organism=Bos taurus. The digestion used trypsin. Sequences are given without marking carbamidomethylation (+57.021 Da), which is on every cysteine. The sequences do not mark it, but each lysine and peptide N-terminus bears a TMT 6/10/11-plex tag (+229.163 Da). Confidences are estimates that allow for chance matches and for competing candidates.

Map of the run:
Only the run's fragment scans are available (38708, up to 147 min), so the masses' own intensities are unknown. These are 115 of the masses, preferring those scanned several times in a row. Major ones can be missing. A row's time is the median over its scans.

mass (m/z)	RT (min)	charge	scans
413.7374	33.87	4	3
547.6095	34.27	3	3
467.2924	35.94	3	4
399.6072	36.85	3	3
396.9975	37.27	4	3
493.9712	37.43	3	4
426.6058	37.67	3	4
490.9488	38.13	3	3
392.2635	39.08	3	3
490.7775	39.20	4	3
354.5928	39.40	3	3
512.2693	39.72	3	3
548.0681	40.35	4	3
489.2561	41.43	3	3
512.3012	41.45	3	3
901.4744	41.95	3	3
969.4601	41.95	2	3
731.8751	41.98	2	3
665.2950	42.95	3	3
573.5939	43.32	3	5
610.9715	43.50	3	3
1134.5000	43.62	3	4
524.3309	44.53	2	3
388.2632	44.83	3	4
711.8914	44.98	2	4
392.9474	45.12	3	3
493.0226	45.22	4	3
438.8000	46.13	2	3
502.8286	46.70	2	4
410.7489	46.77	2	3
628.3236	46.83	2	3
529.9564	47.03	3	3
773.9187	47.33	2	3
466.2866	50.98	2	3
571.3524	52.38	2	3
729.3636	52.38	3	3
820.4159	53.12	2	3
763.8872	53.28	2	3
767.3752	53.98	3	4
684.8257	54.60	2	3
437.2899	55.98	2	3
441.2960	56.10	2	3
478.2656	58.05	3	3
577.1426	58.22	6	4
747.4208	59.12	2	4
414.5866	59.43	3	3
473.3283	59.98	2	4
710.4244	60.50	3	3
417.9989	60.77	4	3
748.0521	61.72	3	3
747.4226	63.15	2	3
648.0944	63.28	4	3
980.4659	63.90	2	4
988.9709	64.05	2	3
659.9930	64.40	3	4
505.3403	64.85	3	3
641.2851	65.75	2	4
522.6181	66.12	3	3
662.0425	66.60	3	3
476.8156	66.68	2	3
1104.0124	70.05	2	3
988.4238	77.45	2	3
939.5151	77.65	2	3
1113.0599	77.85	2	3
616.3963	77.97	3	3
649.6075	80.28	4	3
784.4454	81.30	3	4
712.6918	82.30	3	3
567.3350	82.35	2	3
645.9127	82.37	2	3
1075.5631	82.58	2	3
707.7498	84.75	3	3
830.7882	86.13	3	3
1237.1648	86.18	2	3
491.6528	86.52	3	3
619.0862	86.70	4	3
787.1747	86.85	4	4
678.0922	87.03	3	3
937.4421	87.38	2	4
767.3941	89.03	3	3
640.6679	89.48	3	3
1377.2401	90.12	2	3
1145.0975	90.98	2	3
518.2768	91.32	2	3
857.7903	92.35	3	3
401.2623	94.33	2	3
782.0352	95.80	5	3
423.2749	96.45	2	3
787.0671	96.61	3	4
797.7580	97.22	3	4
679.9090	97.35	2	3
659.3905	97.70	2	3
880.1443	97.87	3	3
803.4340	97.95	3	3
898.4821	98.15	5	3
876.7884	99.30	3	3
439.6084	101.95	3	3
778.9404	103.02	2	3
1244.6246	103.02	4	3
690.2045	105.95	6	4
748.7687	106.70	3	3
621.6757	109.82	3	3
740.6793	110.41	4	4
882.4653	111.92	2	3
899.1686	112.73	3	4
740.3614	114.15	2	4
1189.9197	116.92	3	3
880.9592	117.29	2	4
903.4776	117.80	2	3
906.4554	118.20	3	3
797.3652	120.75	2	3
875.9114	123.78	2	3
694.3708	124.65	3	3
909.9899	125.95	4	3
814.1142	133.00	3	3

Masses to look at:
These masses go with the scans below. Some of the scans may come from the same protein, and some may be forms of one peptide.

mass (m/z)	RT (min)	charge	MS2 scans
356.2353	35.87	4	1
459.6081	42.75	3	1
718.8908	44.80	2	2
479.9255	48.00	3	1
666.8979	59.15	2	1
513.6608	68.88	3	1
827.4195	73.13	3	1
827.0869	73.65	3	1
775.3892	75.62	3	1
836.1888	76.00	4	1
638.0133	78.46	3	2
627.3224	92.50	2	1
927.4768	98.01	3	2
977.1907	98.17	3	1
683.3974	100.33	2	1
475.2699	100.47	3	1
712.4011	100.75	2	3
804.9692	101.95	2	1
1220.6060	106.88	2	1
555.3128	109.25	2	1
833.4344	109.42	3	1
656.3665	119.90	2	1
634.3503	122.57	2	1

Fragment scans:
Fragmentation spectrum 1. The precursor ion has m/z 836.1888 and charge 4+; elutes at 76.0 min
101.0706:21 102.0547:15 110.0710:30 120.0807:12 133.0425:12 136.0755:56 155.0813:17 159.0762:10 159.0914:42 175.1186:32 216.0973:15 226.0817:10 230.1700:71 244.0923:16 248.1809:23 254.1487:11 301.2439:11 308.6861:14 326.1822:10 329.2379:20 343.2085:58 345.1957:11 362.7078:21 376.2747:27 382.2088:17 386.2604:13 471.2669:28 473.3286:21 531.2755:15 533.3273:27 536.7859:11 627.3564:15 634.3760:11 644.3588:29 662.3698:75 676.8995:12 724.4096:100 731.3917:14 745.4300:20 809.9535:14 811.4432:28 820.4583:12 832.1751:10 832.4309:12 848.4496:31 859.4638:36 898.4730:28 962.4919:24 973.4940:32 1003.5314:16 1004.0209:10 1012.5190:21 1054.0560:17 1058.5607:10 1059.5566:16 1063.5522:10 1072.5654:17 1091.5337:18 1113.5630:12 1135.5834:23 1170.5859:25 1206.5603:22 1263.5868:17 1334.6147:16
Potential peptides:
1. DWLSQNVYTCQVEHNKETFQK (99%)
Peaks accounted for: 230.1700 cleaved tag; 136.0755 Y immonium; 159.0914 W immonium; 973.4940 b6; 110.0710 H immonium; 644.3588 b3; 376.2747 y1; 1135.5834 y14²⁺; 101.0706 Q immonium; 745.4300 y8²⁺; 1054.0560 y13²⁺; 1072.5654 b7; 1003.5314 y12²⁺; 102.0547 E immonium; 531.2755 b2; 731.3917 b4; 809.9535 y9²⁺; 120.0807 F immonium; 133.0425 C(cam) immonium; 676.8995 y7²⁺; 634.3760 y3-NH3; 345.1957 b1
Further peaks fit a co-eluting peptide: VGFEWNEDGAGTNSSPGVQPAR/3 at m/z 835.41, with 175.1186 y1; 343.2085 y3; 386.2604 b2; 471.2669 y4; 533.3273 b3; 627.3564 y6; 662.3698 b4; 724.4096 y7; 811.4432 y8; 848.4496 b5; 898.4730 y9; 962.4919 b6; 1012.5190 y10; 1091.5337 b7; 1113.5630 y11; 1170.5859 y12; 1206.5603 b8; 1263.5868 b9; 1334.6147 b10

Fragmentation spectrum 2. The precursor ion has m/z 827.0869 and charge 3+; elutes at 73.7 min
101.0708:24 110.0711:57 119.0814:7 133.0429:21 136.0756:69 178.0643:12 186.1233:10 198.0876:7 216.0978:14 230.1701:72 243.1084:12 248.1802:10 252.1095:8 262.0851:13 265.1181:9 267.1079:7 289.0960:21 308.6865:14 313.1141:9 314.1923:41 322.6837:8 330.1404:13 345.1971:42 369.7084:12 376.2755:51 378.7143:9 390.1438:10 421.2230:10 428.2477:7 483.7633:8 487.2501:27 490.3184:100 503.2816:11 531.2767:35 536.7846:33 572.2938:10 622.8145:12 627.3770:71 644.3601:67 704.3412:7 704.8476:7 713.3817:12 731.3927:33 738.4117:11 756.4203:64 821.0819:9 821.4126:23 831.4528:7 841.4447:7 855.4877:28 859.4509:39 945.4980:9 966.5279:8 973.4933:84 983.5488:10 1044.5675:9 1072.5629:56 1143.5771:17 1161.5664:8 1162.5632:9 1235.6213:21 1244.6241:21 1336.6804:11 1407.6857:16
Against scan 1, the neutral mass is about 862.49 Da lighter. The peaks in common include scan 1's b1, b2, b3, b4, b6, b7 and y1. Shifted by that mass, divided by the ion's charge: that scan's y8²⁺ to 314.1923 (y3²⁺ here), y9²⁺ to 378.7143 (y4²⁺ here), y12²⁺ to 572.2938 (y7²⁺ here), y13²⁺ to 622.8145 (y8²⁺ here), y14²⁺ to 704.3412 (y9²⁺ here).
Potential peptides:
1. DWLSQNVYTCQVEHNK (99%)
Peaks accounted for: 490.3184 y2; 973.4933 b6; 230.1701 cleaved tag; 627.3770 y3; 136.0756 Y immonium; 644.3601 b3; 756.4203 y4; 110.0711 H immonium; 1072.5629 b7; 376.2755 y1; 345.1971 b1; 314.1923 y3²⁺; 859.4509 b5; 531.2767 b2; 731.3927 b4; 855.4877 y5; 101.0708 Q immonium; 821.4126 parent-NH3³⁺; 133.0429 C(cam) immonium; 289.0960 internal CQ; 1235.6213 b8; 1244.6241 y8; 1143.5771 y7; 1407.6857 y9; 216.0978 internal SQ; 330.1404 internal SQN; 262.0851 internal TC; 622.8145 y8²⁺; 713.3817 b4-H2O; 369.7084 y4-H2O²⁺; 243.1084 internal QN; 738.4117 y4-H2O; 503.2816 a2; 1336.6804 b9; 572.2938 y7²⁺; 983.5488 y6; 390.1438 internal TCQ; 945.4980 a6; 265.1181 internal YT; 1044.5675 a7; 378.7143 y4²⁺; 821.0819 parent-H2O³⁺; 966.5279 y6-NH3; 252.1095 internal HN; 483.7633 y6-NH3²⁺; 198.0876 internal SQ-H2O; 704.8476 y9²⁺ M+1; 428.2477 y5²⁺; 831.4528 a5; 704.3412 y9²⁺; 267.1079 internal EH; 841.4447 b5-H2O

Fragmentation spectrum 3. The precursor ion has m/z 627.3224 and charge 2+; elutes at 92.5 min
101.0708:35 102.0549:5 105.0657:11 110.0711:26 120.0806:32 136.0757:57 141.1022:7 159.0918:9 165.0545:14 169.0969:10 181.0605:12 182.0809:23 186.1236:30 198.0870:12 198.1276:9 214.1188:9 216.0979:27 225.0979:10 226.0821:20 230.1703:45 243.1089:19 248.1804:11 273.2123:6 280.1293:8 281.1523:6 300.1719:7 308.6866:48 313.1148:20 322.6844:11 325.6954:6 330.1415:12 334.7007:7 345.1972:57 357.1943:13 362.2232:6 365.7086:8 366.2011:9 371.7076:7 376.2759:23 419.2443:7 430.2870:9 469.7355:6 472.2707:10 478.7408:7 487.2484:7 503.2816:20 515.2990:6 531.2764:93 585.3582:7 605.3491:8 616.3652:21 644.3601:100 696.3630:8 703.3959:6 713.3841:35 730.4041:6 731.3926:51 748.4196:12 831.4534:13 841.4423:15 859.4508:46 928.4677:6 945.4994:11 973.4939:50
Compared with scan 2, this peptide measures about 1225.61 Da lighter. Recurring here: scan 2's b1, b2, b3, b4, b5 and b6. Moved by the same mass: scan 2's y9 to 182.0809 (y1 here).
Potential peptides:
1. DWLSQNVY (99%)
Peaks accounted for: 644.3601 b3; 531.2764 b2; 345.1972 b1; 136.0757 Y immonium; 731.3926 b4; 973.4939 b6; 859.4508 b5; 230.1703 cleaved tag; 101.0708 Q immonium; 713.3841 b4-H2O; 186.1236 internal NV-CO; 216.0979 internal SQ; 182.0809 y1; 616.3652 a3; 503.2816 a2; 243.1089 internal QN; 841.4423 b5-H2O; 831.4534 a5; 330.1415 internal SQN; 198.0870 internal SQ-H2O; 945.4994 a6; 214.1188 internal NV; 159.0918 W immonium; 300.1719 internal WL; 703.3959 a4; 281.1523 y2

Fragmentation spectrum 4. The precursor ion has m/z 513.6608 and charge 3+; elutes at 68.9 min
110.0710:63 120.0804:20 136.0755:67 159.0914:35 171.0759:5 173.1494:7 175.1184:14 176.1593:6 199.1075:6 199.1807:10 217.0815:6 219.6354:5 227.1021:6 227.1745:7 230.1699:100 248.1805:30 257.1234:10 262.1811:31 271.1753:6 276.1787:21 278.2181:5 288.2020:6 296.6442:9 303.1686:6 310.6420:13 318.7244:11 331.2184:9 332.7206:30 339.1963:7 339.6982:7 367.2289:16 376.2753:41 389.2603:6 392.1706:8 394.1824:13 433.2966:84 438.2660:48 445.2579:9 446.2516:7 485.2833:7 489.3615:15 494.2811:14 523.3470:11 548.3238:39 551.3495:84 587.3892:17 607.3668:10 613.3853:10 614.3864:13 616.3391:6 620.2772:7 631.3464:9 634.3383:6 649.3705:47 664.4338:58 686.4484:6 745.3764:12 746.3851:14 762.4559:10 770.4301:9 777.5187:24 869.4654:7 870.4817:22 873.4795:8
Potential peptides:
1. HAIILLTDGK (99%)
Peaks accounted for: 230.1699 cleaved tag; 551.3495 b3; 433.2966 y2; 110.0710 H immonium; 664.4338 b4; 438.2660 b2; 649.3705 y4; 376.2753 y1; 548.3238 y3; 332.7206 b4²⁺; 777.5187 b5; 276.1787 b3²⁺; 367.2289 b1; 199.1807 internal II-CO; 762.4559 y5; 227.1745 internal II; 389.2603 b5²⁺; 217.0815 internal TD; 219.6354 b2²⁺

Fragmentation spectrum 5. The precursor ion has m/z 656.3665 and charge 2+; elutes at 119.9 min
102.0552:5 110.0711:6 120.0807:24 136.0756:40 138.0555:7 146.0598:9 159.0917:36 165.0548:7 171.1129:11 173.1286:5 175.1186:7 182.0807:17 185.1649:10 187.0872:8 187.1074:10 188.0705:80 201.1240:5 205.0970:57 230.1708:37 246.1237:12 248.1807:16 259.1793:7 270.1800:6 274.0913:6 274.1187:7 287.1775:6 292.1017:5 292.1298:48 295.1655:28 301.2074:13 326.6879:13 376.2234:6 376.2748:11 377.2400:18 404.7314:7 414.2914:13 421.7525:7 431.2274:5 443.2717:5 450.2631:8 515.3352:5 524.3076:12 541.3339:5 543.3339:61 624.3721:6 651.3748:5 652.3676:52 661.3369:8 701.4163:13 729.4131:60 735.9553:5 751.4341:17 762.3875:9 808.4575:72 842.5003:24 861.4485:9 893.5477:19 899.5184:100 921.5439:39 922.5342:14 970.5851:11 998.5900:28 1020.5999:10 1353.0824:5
Potential peptides:
1. FFQVGLVSW (99%)
Peaks accounted for: 808.4575 b5; 205.0970 y1; 652.3676 b3; 292.1298 y2; 921.5439 b6; 230.1708 cleaved tag; 159.0917 W immonium; 120.0807 F immonium; 893.5477 a6; 377.2400 b1; 751.4341 b4; 524.3076 b2; 1020.5999 b7; 187.0872 y1-H2O; 274.1187 y2-H2O; 624.3721 a3; 270.1800 internal VGL

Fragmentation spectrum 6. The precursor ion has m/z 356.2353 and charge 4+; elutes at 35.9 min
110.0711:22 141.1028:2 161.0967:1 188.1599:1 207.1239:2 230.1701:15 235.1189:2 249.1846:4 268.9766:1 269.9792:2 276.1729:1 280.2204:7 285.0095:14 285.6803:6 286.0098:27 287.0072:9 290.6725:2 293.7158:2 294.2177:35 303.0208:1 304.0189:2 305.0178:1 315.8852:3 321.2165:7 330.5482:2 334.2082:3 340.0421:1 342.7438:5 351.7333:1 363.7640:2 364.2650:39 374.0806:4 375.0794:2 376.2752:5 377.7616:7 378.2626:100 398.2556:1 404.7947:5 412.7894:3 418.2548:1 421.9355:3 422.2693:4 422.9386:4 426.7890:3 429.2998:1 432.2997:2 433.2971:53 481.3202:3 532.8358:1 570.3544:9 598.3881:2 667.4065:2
Potential peptides:
1. KPAPHGK (99%)
Peaks accounted for: 378.2626 b3²⁺; 433.2971 y2; 294.2177 b1²⁺; 110.0711 H immonium; 230.1701 cleaved tag; 570.3544 y3; 285.6803 y3²⁺; 342.7438 b2²⁺; 376.2752 y1; 426.7890 b4²⁺; 334.2082 y4²⁺; 207.1239 internal PH-CO; 330.5482 b5³⁺; 667.4065 y4; 235.1189 internal PH; 418.2548 y6²⁺; 351.7333 parent-H2O⁴⁺

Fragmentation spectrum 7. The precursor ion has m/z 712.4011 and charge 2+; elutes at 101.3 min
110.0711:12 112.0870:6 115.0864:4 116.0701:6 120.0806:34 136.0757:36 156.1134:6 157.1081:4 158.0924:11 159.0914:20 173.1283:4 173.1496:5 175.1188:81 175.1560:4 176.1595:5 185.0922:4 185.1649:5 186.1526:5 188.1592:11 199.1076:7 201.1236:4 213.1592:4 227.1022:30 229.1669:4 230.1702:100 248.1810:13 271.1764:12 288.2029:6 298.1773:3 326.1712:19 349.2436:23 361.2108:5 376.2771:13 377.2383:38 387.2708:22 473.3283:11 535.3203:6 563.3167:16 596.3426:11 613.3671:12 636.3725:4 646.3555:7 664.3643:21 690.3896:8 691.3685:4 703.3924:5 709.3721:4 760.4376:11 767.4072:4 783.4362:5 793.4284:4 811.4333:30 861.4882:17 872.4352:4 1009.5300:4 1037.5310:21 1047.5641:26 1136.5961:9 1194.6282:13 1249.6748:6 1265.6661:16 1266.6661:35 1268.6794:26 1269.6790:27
Potential peptides:
1. FWTFPEVLR (99%)
Peaks accounted for: 230.1702 cleaved tag; 175.1188 y1; 377.2383 b1; 120.0806 F immonium; 811.4333 b4; 227.1022 internal PE; 1047.5641 y8; 349.2436 a1; 387.2708 y3; 1037.5310 b6; 664.3643 b3; 159.0914 W immonium; 326.1712 internal PEV; 861.4882 y7; 563.3167 b2; 271.1764 y2-NH3; 613.3671 y5; 596.3426 y5-NH3; 158.0924 y1-NH3; 760.4376 y6; 1136.5961 b7; 646.3555 b3-H2O; 199.1076 internal PE-CO; 288.2029 y2; 535.3203 a2; 112.0870 R-NH3 immonium; 1249.6748 b8; 783.4362 a4; 185.1649 internal VL-CO; 703.3924 parent-H2O²⁺; 1009.5300 a6; 793.4284 b4-H2O; 213.1592 internal VL; 157.1081 y1-H2O; 636.3725 a3

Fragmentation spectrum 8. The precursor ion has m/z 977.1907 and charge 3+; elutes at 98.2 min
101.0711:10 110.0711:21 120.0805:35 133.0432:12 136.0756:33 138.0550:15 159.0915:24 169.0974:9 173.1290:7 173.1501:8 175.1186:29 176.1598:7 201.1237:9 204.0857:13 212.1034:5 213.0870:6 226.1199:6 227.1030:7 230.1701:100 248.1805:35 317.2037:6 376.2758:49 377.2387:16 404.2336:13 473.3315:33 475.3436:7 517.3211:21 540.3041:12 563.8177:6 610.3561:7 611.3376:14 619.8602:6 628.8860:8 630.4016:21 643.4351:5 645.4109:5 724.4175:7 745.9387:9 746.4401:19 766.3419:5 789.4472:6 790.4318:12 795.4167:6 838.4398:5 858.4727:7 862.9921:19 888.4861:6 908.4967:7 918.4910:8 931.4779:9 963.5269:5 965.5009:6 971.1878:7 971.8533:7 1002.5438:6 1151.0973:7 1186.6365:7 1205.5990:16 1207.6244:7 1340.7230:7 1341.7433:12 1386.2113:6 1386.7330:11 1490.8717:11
Potential peptides:
1. SSLICQATDFSPKQISLSWFR (99%)
Peaks accounted for: 230.1701 cleaved tag; 120.0805 F immonium; 175.1186 y1; 159.0915 W immonium; 630.4016 b4; 517.3211 b3; 862.9921 y12²⁺; 1205.5990 b9; 404.2336 b2; 790.4318 b5; 133.0432 C(cam) immonium; 1490.8717 y10; 101.0711 Q immonium; 745.9387 y10²⁺; 918.4910 b6; 908.4967 y7; 971.1878 parent-H2O³⁺; 317.2037 b1; 795.4167 y6; 1002.5438 b14-H2O²⁺; 789.4472 y11²⁺

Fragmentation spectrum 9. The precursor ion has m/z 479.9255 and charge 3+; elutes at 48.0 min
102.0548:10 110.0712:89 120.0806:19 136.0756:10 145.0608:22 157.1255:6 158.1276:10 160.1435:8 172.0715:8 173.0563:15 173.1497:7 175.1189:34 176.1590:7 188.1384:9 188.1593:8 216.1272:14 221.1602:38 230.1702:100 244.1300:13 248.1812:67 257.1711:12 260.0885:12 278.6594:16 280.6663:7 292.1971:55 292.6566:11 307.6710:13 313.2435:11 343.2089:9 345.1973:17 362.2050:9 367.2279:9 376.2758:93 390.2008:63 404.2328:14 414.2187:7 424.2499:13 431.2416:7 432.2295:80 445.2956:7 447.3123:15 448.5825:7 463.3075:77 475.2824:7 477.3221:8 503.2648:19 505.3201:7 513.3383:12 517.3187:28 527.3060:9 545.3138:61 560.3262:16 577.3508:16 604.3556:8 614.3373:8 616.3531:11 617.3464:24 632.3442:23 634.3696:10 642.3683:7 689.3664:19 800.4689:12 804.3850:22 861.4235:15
Potential peptides:
1. N[Deamidated]SLSGDGNSK (99%)
Peaks accounted for: 230.1702 cleaved tag; 376.2758 y1; 432.2295 b2; 463.3075 y2; 545.3138 b3; 517.3187 a3; 617.3464 y4-NH3; 632.3442 b4; 145.0608 internal SG; 689.3664 b5; 345.1973 b1; 560.3262 y3-NH3; 577.3508 y3; 173.0563 internal GD; 861.4235 b7; 404.2328 a2; 260.0885 internal SGD; 634.3696 y4; 527.3060 b3-H2O; 614.3373 b4-H2O; 172.0715 internal GN; 414.2187 b2-H2O; 445.2956 y2-H2O; 280.6663 y3-NH3²⁺

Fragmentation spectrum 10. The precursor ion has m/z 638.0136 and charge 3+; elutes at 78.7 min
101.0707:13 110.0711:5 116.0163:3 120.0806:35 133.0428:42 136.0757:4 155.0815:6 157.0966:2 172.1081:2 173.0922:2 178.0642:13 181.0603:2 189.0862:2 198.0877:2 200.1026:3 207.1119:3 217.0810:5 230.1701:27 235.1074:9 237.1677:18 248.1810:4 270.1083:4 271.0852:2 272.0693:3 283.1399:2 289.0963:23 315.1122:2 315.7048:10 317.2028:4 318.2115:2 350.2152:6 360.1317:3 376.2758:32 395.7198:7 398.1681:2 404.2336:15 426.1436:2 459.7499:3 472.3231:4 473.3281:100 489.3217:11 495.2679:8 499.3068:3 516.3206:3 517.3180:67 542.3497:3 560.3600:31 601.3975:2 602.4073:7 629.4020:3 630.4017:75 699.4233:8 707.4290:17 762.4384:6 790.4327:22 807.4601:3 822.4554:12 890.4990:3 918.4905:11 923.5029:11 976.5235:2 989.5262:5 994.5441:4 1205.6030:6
Relative to scan 8, this peptide measures about 1017.53 Da lighter. Shared peaks include that scan's b1, b2, b3, b4, b5, b6 and b9. Shifted by that mass, divided by the ion's charge: that scan's y10 to 473.3281 (y2 here), y10²⁺ to 237.1677 (y2²⁺ here).
Potential peptides:
1. SSLICQATDFSPK (99%)
Peaks accounted for: 473.3281 y2; 630.4017 b4; 517.3180 b3; 133.0428 C(cam) immonium; 120.0806 F immonium; 376.2758 y1; 560.3600 y3; 230.1701 cleaved tag; 289.0963 internal CQ; 790.4327 b5; 237.1677 y2²⁺; 707.4290 y4; 404.2336 b2; 101.0707 Q immonium; 822.4554 y5; 918.4905 b6; 489.3217 a3; 923.5029 y6; 235.1074 internal FS; 602.4073 a4; 1205.6030 b9; 762.4384 a5; 155.0815 internal AT-H2O; 217.0810 internal TD; 989.5262 b7; 317.2028 b1; 994.5441 y7; 890.4990 a6; 200.1026 internal QA; 360.1317 internal CQA; 207.1119 internal FS-CO; 542.3497 y3-H2O; 499.3068 b3-H2O; 173.0922 internal AT; 172.1081 internal QA-CO; 976.5235 y7-H2O; 189.0862 internal TD-CO

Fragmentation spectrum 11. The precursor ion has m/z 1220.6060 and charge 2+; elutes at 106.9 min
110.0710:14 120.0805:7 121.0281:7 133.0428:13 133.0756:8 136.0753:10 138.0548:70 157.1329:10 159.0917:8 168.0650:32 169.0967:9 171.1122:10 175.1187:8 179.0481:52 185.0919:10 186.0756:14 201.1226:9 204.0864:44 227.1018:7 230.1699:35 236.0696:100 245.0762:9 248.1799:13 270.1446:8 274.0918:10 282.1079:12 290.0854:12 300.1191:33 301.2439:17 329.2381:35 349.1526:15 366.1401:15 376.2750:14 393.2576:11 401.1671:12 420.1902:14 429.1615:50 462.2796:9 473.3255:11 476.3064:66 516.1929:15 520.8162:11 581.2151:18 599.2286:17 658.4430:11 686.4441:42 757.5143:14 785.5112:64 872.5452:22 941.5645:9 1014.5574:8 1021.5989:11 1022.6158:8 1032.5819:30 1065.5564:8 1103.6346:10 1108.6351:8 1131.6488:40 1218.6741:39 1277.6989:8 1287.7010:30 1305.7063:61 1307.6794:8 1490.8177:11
Potential peptides:
1. VFPLVSCVSSPSDESTVALGC (99%)
Peaks accounted for: 236.0696 y2; 476.3064 b2; 785.5112 b5; 1305.7063 b10; 179.0481 y1; 429.1615 internal PSDE; 686.4441 b4; 1131.6488 b8; 1218.6741 b9; 329.2381 b1; 230.1699 cleaved tag; 300.1191 internal PSD; 1287.7010 b10-H2O; 1032.5819 b7; 872.5452 b6; 301.2439 a1; 349.1526 y3; 516.1929 internal PSDES; 420.1902 y4; 757.5143 a5; 133.0428 C(cam) immonium; 282.1079 internal PSD-H2O; 185.0919 internal SP; 171.1122 internal VA; 245.0762 internal DE; 201.1226 internal TV; 1014.5574 b7-H2O; 120.0805 F immonium

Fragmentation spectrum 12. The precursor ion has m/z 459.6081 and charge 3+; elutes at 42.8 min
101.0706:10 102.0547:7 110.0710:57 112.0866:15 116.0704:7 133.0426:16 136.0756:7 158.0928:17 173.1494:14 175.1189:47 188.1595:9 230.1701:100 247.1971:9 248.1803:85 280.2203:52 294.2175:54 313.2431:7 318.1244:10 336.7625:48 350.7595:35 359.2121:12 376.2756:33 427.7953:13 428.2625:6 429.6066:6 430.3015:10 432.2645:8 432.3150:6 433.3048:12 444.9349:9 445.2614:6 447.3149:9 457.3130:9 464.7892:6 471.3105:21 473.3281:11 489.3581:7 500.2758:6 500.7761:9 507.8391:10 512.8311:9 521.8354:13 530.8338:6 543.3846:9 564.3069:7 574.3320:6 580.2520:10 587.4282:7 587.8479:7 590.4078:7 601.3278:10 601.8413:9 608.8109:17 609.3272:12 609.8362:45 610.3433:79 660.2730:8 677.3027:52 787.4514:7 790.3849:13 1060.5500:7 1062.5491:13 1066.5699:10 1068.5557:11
Potential peptides:
1. KLPGSTCR (99%)
Peaks accounted for: 230.1701 cleaved tag; 294.2175 b1²⁺; 677.3027 y6; 175.1189 y1; 350.7595 b2²⁺; 471.3105 b5²⁺; 158.0928 y1-NH3; 133.0426 C(cam) immonium; 112.0866 R-NH3 immonium; 427.7953 b4²⁺; 790.3849 y7; 521.8354 b6²⁺; 580.2520 y5; 318.1244 y2-NH3; 512.8311 b6-H2O²⁺; 660.2730 y6-NH3; 587.4282 b1

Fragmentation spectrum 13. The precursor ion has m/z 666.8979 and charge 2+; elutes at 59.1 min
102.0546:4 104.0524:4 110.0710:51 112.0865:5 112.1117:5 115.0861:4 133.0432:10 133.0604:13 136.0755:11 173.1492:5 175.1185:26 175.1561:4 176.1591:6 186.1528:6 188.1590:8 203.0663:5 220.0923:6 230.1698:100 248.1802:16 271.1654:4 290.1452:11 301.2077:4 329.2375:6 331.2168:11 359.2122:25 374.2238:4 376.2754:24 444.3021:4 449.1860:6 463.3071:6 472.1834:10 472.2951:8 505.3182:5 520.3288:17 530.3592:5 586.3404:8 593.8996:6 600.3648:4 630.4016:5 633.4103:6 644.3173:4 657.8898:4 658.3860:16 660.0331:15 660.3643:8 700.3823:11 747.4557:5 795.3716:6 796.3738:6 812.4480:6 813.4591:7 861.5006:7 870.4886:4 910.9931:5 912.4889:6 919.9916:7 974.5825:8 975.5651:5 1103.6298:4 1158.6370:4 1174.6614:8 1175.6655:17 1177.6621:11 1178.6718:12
Potential peptides:
1. ELNNLGSK (99%)
Peaks accounted for: 230.1698 cleaved tag; 359.2122 b1; 376.2754 y1; 520.3288 y3; 658.3860 parent-NH3²⁺; 331.2168 a1; 700.3823 b4; 472.2951 b2; 586.3404 b3; 974.5825 y7; 813.4591 b5; 861.5006 y6; 463.3071 y2; 633.4103 y4; 747.4557 y5; 444.3021 a2; 657.8898 parent-H2O²⁺; 102.0546 E immonium; 870.4886 b6

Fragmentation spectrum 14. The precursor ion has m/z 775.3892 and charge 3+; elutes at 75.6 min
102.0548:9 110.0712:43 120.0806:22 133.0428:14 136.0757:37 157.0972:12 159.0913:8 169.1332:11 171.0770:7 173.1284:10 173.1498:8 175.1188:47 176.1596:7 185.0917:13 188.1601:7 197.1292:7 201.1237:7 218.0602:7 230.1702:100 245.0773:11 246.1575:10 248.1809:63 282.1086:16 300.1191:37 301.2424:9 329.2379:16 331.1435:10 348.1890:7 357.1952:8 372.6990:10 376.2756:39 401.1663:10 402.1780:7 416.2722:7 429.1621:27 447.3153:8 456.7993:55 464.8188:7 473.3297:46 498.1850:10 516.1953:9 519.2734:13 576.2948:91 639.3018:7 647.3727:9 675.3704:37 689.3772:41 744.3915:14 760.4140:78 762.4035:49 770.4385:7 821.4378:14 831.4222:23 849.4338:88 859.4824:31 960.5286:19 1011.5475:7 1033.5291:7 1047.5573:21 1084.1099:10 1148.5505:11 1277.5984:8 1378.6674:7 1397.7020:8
Potential peptides:
1. VSCVSSPSDESTVALGCLAR (99%)
Peaks accounted for: 230.1702 cleaved tag; 576.2948 b3; 849.4338 b6; 760.4140 y7; 762.4035 b5; 175.1188 y1; 689.3772 y6; 300.1191 internal PSD; 675.3704 b4; 859.4824 y8; 429.1621 internal PSDE; 831.4222 b6-H2O; 1047.5573 y10; 960.5286 y9; 282.1086 internal PSD-H2O; 329.2379 b1; 744.3915 b5-H2O; 821.4378 a6; 133.0428 C(cam) immonium; 185.0917 internal SP; 519.2734 y4; 157.0972 internal SP-CO; 1148.5505 b9; 245.0773 internal DE; 246.1575 y2; 331.1435 internal LGC; 173.1284 internal TV-CO; 647.3727 a4; 102.0548 E immonium; 516.1953 internal PSDES; 301.2424 a1; 1277.5984 b10; 201.1237 internal TV; 218.0602 internal GC; 1033.5291 b8; 402.1780 internal ALGC; 1378.6674 y13; 416.2722 b2

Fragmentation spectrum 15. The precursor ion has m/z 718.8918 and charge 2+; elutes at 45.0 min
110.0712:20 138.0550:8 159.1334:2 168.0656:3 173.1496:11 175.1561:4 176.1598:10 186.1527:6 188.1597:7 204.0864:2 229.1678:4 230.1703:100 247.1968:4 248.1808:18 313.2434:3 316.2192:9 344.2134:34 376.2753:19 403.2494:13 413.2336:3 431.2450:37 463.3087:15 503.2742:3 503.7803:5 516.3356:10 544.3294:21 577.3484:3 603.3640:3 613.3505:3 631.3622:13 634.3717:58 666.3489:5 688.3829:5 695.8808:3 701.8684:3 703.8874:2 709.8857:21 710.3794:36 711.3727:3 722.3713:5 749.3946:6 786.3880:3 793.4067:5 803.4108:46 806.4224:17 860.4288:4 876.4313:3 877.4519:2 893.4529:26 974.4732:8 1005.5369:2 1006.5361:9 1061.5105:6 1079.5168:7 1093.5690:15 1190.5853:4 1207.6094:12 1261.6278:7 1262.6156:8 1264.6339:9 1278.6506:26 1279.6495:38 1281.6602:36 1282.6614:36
Relative to scan 9, this peptide measures about 0.99 Da lighter. Shared peaks include that scan's y1, y2, y3 and y4. Shifted by that mass: scan 9's b1 to 344.2134, b2 to 431.2450, b3 to 544.3294, b4 to 631.3622, b5 to 688.3829.
Potential peptides:
1. NSLSGDGNSK (99%)
Peaks accounted for: 230.1703 cleaved tag; 634.3717 y4; 803.4108 b6; 431.2450 b2; 710.3794 parent-NH3²⁺; 344.2134 b1; 893.4529 y7; 544.3294 b3; 709.8857 parent-H2O²⁺; 376.2753 y1; 806.4224 y6; 463.3087 y2; 1093.5690 y9; 403.2494 a2; 631.3622 b4; 516.3356 a3; 1006.5361 y8; 316.2192 a1; 974.4732 b8; 1061.5105 b9; 749.3946 y5; 688.3829 b5; 860.4288 b7; 603.3640 a4; 413.2336 b2-H2O; 786.3880 b6-NH3; 577.3484 y3; 613.3505 b4-H2O; 876.4313 y7-NH3

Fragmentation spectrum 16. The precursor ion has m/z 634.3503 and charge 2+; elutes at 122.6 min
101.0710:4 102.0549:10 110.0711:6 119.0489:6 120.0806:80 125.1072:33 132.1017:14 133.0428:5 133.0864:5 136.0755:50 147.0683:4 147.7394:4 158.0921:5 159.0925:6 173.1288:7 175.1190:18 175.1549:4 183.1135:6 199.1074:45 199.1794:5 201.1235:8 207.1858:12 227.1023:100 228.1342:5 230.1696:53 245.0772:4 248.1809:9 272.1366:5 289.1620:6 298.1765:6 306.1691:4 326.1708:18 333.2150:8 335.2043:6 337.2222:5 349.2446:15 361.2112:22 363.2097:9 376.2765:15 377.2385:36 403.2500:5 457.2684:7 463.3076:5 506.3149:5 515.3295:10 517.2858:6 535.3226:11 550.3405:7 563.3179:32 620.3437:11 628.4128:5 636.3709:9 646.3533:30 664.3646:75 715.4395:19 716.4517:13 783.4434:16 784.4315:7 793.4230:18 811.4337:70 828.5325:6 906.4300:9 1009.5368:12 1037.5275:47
Compared with scan 7, this peptide measures about 156.10 Da lighter. The peaks in common include that scan's b1, b2, b3, b4 and b6. Moved by the same mass: that scan's y2 to 132.1017 (y1 here), y5 to 457.2684 (y4 here).
Potential peptides:
1. FWTFPEVL (98%)
Peaks accounted for: 227.1023 internal PE; 120.0806 F immonium; 664.3646 b3; 811.4337 b4; 230.1696 cleaved tag; 1037.5275 b6; 199.1074 internal PE-CO; 377.2385 b1; 563.3179 b2; 646.3533 b3-H2O; 793.4230 b4-H2O; 326.1708 internal PEV; 783.4434 a4; 349.2446 a1; 132.1017 y1; 1009.5368 a6; 535.3226 a2; 102.0549 E immonium; 636.3709 a3; 457.2684 y4; 159.0925 W immonium

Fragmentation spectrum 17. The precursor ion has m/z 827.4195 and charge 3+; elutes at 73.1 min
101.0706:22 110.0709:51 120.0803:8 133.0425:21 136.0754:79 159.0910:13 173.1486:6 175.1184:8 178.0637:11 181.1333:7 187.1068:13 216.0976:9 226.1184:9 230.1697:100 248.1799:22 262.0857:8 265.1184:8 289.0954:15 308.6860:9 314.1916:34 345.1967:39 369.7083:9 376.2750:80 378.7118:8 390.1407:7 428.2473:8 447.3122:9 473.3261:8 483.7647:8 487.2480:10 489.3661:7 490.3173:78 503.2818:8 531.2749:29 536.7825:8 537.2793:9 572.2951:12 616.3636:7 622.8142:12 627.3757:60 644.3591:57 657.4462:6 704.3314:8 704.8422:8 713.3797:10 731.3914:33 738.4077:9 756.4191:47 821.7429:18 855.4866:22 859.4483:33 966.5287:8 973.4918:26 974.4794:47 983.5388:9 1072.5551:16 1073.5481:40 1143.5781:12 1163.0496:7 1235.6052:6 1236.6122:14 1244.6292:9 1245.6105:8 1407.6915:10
Potential peptides:
1. DWLSQNVYTCQVEHNK picked at isotope +1 (85%)
Peaks accounted for: 230.1697 cleaved tag; 376.2750 y1; 136.0754 Y immonium; 490.3173 y2; 627.3757 y3; 644.3591 b3; 110.0709 H immonium; 756.4191 y4; 345.1967 b1; 314.1916 y3²⁺; 859.4483 b5; 731.3914 b4; 531.2749 b2; 973.4918 b6; 101.0706 Q immonium; 855.4866 y5; 133.0425 C(cam) immonium; 1072.5551 b7; 289.0954 internal CQ; 159.0910 W immonium; 1143.5781 y7; 572.2951 y7²⁺; 622.8142 y8²⁺; 713.3797 b4-H2O; 1407.6915 y9; 369.7083 y4-H2O²⁺; 738.4077 y4-H2O; 1244.6292 y8; 216.0976 internal SQ; 983.5388 y6; 262.0857 internal TC; 503.2818 a2; 428.2473 y5²⁺; 265.1184 internal YT; 483.7647 y6-NH3²⁺; 378.7118 y4²⁺; 616.3636 a3; 390.1407 internal TCQ

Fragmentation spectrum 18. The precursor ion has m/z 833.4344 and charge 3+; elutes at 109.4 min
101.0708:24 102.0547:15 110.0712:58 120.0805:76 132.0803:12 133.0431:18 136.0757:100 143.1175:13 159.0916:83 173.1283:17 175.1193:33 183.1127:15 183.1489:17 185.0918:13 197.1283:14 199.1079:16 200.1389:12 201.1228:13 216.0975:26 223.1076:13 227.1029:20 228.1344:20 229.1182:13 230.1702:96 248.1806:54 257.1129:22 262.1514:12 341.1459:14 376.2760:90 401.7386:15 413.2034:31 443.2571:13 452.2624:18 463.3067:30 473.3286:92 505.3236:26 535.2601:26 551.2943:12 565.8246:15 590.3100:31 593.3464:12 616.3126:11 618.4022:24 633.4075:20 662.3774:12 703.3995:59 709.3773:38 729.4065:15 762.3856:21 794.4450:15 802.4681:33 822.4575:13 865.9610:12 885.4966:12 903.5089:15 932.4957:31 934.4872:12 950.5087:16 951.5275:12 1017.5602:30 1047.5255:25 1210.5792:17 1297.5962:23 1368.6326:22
Potential peptides:
1. LSCLVTNLASYDGLNISWSR (99%)
Peaks accounted for: 136.0757 Y immonium; 230.1702 cleaved tag; 159.0916 W immonium; 703.3995 b4; 175.1193 y1; 802.4681 b5; 932.4957 y8; 590.3100 b3; 1017.5602 b7; 535.2601 y4; 1047.5255 y9; 1297.5962 y11; 1368.6326 y12; 762.3856 y6; 133.0431 C(cam) immonium; 1210.5792 y10; 903.5089 b6; 885.4966 b6-H2O; 262.1514 y2

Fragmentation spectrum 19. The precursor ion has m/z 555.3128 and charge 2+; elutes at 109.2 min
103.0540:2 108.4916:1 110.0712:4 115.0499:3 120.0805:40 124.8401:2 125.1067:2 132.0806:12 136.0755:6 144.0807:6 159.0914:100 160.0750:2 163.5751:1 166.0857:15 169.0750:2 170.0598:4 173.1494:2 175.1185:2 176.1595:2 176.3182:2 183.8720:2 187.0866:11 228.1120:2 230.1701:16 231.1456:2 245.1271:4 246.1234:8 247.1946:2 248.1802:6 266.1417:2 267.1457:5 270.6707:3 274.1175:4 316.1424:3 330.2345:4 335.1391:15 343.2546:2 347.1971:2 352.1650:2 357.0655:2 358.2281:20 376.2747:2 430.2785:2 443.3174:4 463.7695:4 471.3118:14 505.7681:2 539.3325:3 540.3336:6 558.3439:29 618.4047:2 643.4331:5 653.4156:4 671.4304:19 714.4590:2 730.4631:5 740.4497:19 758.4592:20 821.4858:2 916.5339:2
Potential peptides:
1. QISLSWF (98%)
Peaks accounted for: 159.0914 W immonium; 120.0805 F immonium; 558.3439 b3; 358.2281 b1; 758.4592 b5; 740.4497 b5-H2O; 671.4304 b4; 230.1701 cleaved tag; 166.0857 y1; 471.3118 b2; 246.1234 internal SW-CO; 540.3336 b3-H2O; 643.4331 a4; 730.4631 a5; 653.4156 b4-H2O; 330.2345 a1; 274.1175 internal SW; 443.3174 a2; 352.1650 y2

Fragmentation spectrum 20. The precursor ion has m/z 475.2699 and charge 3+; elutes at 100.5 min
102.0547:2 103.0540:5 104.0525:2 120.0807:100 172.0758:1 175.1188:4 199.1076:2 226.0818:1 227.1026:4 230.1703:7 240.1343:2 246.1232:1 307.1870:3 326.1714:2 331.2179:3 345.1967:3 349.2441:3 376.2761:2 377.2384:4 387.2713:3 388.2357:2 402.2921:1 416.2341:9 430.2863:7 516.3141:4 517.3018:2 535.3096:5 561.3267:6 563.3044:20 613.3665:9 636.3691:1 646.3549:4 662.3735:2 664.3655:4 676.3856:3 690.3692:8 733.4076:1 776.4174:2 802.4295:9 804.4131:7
Same neutral mass as scan 7, at another charge. Shared peaks include scan 7's b1, b3, y1, y3 and y5.
Potential peptides:
1. FWTFPEVLR (99%)
Peaks accounted for: 120.0807 F immonium; 613.3665 y5; 230.1703 cleaved tag; 664.3655 b3; 377.2384 b1; 646.3549 b3-H2O; 227.1026 internal PE; 175.1188 y1; 516.3141 y4; 307.1870 y5²⁺; 387.2713 y3; 349.2441 a1; 102.0547 E immonium; 326.1714 internal PEV; 199.1076 internal PE-CO; 636.3691 a3

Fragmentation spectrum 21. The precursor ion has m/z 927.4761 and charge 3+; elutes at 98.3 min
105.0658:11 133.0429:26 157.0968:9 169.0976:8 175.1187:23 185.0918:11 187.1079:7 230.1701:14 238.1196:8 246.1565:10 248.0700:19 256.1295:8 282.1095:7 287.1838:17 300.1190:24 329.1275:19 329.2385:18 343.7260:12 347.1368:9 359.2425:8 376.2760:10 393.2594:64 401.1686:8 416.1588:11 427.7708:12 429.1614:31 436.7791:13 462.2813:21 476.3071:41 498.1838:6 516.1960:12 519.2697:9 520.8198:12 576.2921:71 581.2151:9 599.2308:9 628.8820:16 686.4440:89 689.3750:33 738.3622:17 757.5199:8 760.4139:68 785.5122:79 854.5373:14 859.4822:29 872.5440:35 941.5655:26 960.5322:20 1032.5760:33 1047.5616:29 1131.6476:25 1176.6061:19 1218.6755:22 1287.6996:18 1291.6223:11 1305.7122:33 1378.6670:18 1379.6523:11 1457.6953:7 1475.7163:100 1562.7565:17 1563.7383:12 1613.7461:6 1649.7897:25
Relative to scan 11, this peptide measures about 340.21 Da heavier. Shared peaks include scan 11's b2, b4, b5, b6, b7, b8, b9 and b10. Moved by the same mass: scan 11's y1 to 519.2697 (y4 here), y2 to 576.2921 (y5 here), y3 to 689.3750 (y6 here), y4 to 760.4139 (y7 here).
Potential peptides:
1. VFPLVSCVSSPSDESTVALGCLAR (99%)
Peaks accounted for: 1475.7163 y14; 686.4440 b4; 785.5122 b5; 576.2921 y5; 760.4139 y7; 476.3071 b2; 872.5440 b6; 1305.7122 b10; 689.3750 y6; 1032.5760 b7; 429.1614 internal PSDE; 1047.5616 y10; 859.4822 y8; 133.0429 C(cam) immonium; 1131.6476 b8; 1649.7897 y16; 300.1190 internal PSD; 175.1187 y1; 1218.6755 b9; 960.5322 y9; 329.1275 internal VSC-H2O; 248.0700 internal SC; 1176.6061 y11; 329.2385 b1; 1287.6996 b10-H2O; 1378.6670 y13; 1562.7565 y15; 738.3622 y14²⁺; 854.5373 b6-H2O; 230.1701 cleaved tag; 516.1960 internal PSDES; 185.0918 internal SP; 1291.6223 y12; 246.1565 y2; 347.1368 internal VSC; 157.0968 internal SP-CO; 519.2697 y4; 757.5199 a5; 169.0976 internal VS-H2O; 359.2425 y3; 187.1079 internal VS; 282.1095 internal PSD-H2O; 1457.6953 y14-H2O

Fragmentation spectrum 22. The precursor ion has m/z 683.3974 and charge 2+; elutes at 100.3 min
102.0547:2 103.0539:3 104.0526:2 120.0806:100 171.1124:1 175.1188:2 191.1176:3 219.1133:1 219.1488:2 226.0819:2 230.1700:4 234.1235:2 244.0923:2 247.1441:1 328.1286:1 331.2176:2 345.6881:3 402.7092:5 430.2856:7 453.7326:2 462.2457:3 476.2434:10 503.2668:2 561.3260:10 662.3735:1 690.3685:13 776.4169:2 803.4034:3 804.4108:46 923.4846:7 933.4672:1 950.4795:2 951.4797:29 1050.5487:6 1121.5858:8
Potential peptides:
1. FWTFPAVLR (60%)
Peaks accounted for: 120.0806 F immonium; 230.1700 cleaved tag; 175.1188 y1

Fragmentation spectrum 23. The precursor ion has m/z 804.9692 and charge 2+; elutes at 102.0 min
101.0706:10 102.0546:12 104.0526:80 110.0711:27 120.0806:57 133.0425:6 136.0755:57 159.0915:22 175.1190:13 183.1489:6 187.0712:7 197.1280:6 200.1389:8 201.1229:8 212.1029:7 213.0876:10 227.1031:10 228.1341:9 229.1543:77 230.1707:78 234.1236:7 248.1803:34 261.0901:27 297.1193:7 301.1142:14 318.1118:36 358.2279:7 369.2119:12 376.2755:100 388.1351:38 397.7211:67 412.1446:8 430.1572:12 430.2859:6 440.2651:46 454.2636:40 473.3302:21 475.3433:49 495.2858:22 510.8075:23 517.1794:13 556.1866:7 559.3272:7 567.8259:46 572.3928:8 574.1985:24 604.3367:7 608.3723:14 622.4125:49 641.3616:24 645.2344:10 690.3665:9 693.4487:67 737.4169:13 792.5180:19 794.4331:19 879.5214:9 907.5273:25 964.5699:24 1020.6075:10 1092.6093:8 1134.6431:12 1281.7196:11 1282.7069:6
Potential peptides:
1. QHLEGILNFVPL (99%)
Peaks accounted for: 230.1707 cleaved tag; 229.1543 y2; 120.0806 F immonium; 567.8259 b8²⁺; 454.2636 b6²⁺; 110.0711 H immonium; 907.5273 b6; 641.3616 b9²⁺; 510.8075 b7²⁺; 495.2858 b2; 794.4331 b5; 608.3723 b3; 737.4169 b4; 1134.6431 b8; 102.0546 E immonium; 1281.7196 b9; 101.0706 Q immonium; 1020.6075 b7; 879.5214 a6; 358.2279 b1

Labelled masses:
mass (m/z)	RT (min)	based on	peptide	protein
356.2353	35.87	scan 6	KPAPHGK	C2
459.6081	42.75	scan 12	KLPGSTCR	C2
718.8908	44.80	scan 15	NSLSGDGNSK	Ig mu chain C region (A0A3Q1M032)
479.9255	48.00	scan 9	N[Deamidated]SLSGDGNSK	Ig mu chain C region (A0A3Q1M032)
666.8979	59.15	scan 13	ELNNLGSK	C2
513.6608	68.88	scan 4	HAIILLTDGK	C2
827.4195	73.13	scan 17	DWLSQNVYTCQVEHNK picked at isotope +1	Ig mu chain C region (A0A3Q1M032)
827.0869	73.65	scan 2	DWLSQNVYTCQVEHNK	Ig mu chain C region (A0A3Q1M032)
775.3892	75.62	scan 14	VSCVSSPSDESTVALGCLAR	Ig mu chain C region (A0A3Q1M032)
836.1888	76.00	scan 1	DWLSQNVYTCQVEHNKETFQK	Ig mu chain C region (A0A3Q1M032)
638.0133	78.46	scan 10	SSLICQATDFSPK	Ig mu chain C region (A0A3Q1M032)
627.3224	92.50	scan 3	DWLSQNVY	Ig mu chain C region (A0A3Q1M032)
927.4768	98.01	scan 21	VFPLVSCVSSPSDESTVALGCLAR	Ig mu chain C region (A0A3Q1M032)
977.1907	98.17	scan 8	SSLICQATDFSPKQISLSWFR	Ig mu chain C region (A0A3Q1M032)
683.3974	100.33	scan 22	FWTFPAVLR (uncertain)	a variant or close relative of Ig mu chain C region (A0A3Q1M032), if the peptide is right
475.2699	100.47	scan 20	FWTFPEVLR	Ig mu chain C region (A0A3Q1M032)
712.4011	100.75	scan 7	FWTFPEVLR	Ig mu chain C region (A0A3Q1M032)
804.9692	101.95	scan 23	QHLEGILNFVPL	C2
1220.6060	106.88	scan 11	VFPLVSCVSSPSDESTVALGC	Ig mu chain C region (A0A3Q1M032)
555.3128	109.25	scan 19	QISLSWF	Ig mu chain C region (A0A3Q1M032)
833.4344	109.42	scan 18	LSCLVTNLASYDGLNISWSR	Ig mu chain C region (A0A3Q1M032)
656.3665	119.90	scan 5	FFQVGLVSW	C2
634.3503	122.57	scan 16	FWTFPEVL	Ig mu chain C region (A0A3Q1M032)

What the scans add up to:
- Scans 1, 2, 3, 7, 8, 9, 10, 11, 14, 15, 16, 17, 18, 19, 20 and 21: 13 peptides of Ig mu chain C region (A0A3Q1M032). These scans cover residues 53-76, 99-107, 173-203, 239-259 and 293-312 of its 503 residues. Scan 22 may belong here too.
- Scans 4, 5, 6, 12, 13 and 23: 6 peptides of Complement C2 (C2, Q3SYW2). These scans cover residues 370-379, 423-430, 595-602, 692-700, 715-721 and 739-750 of its 750 residues.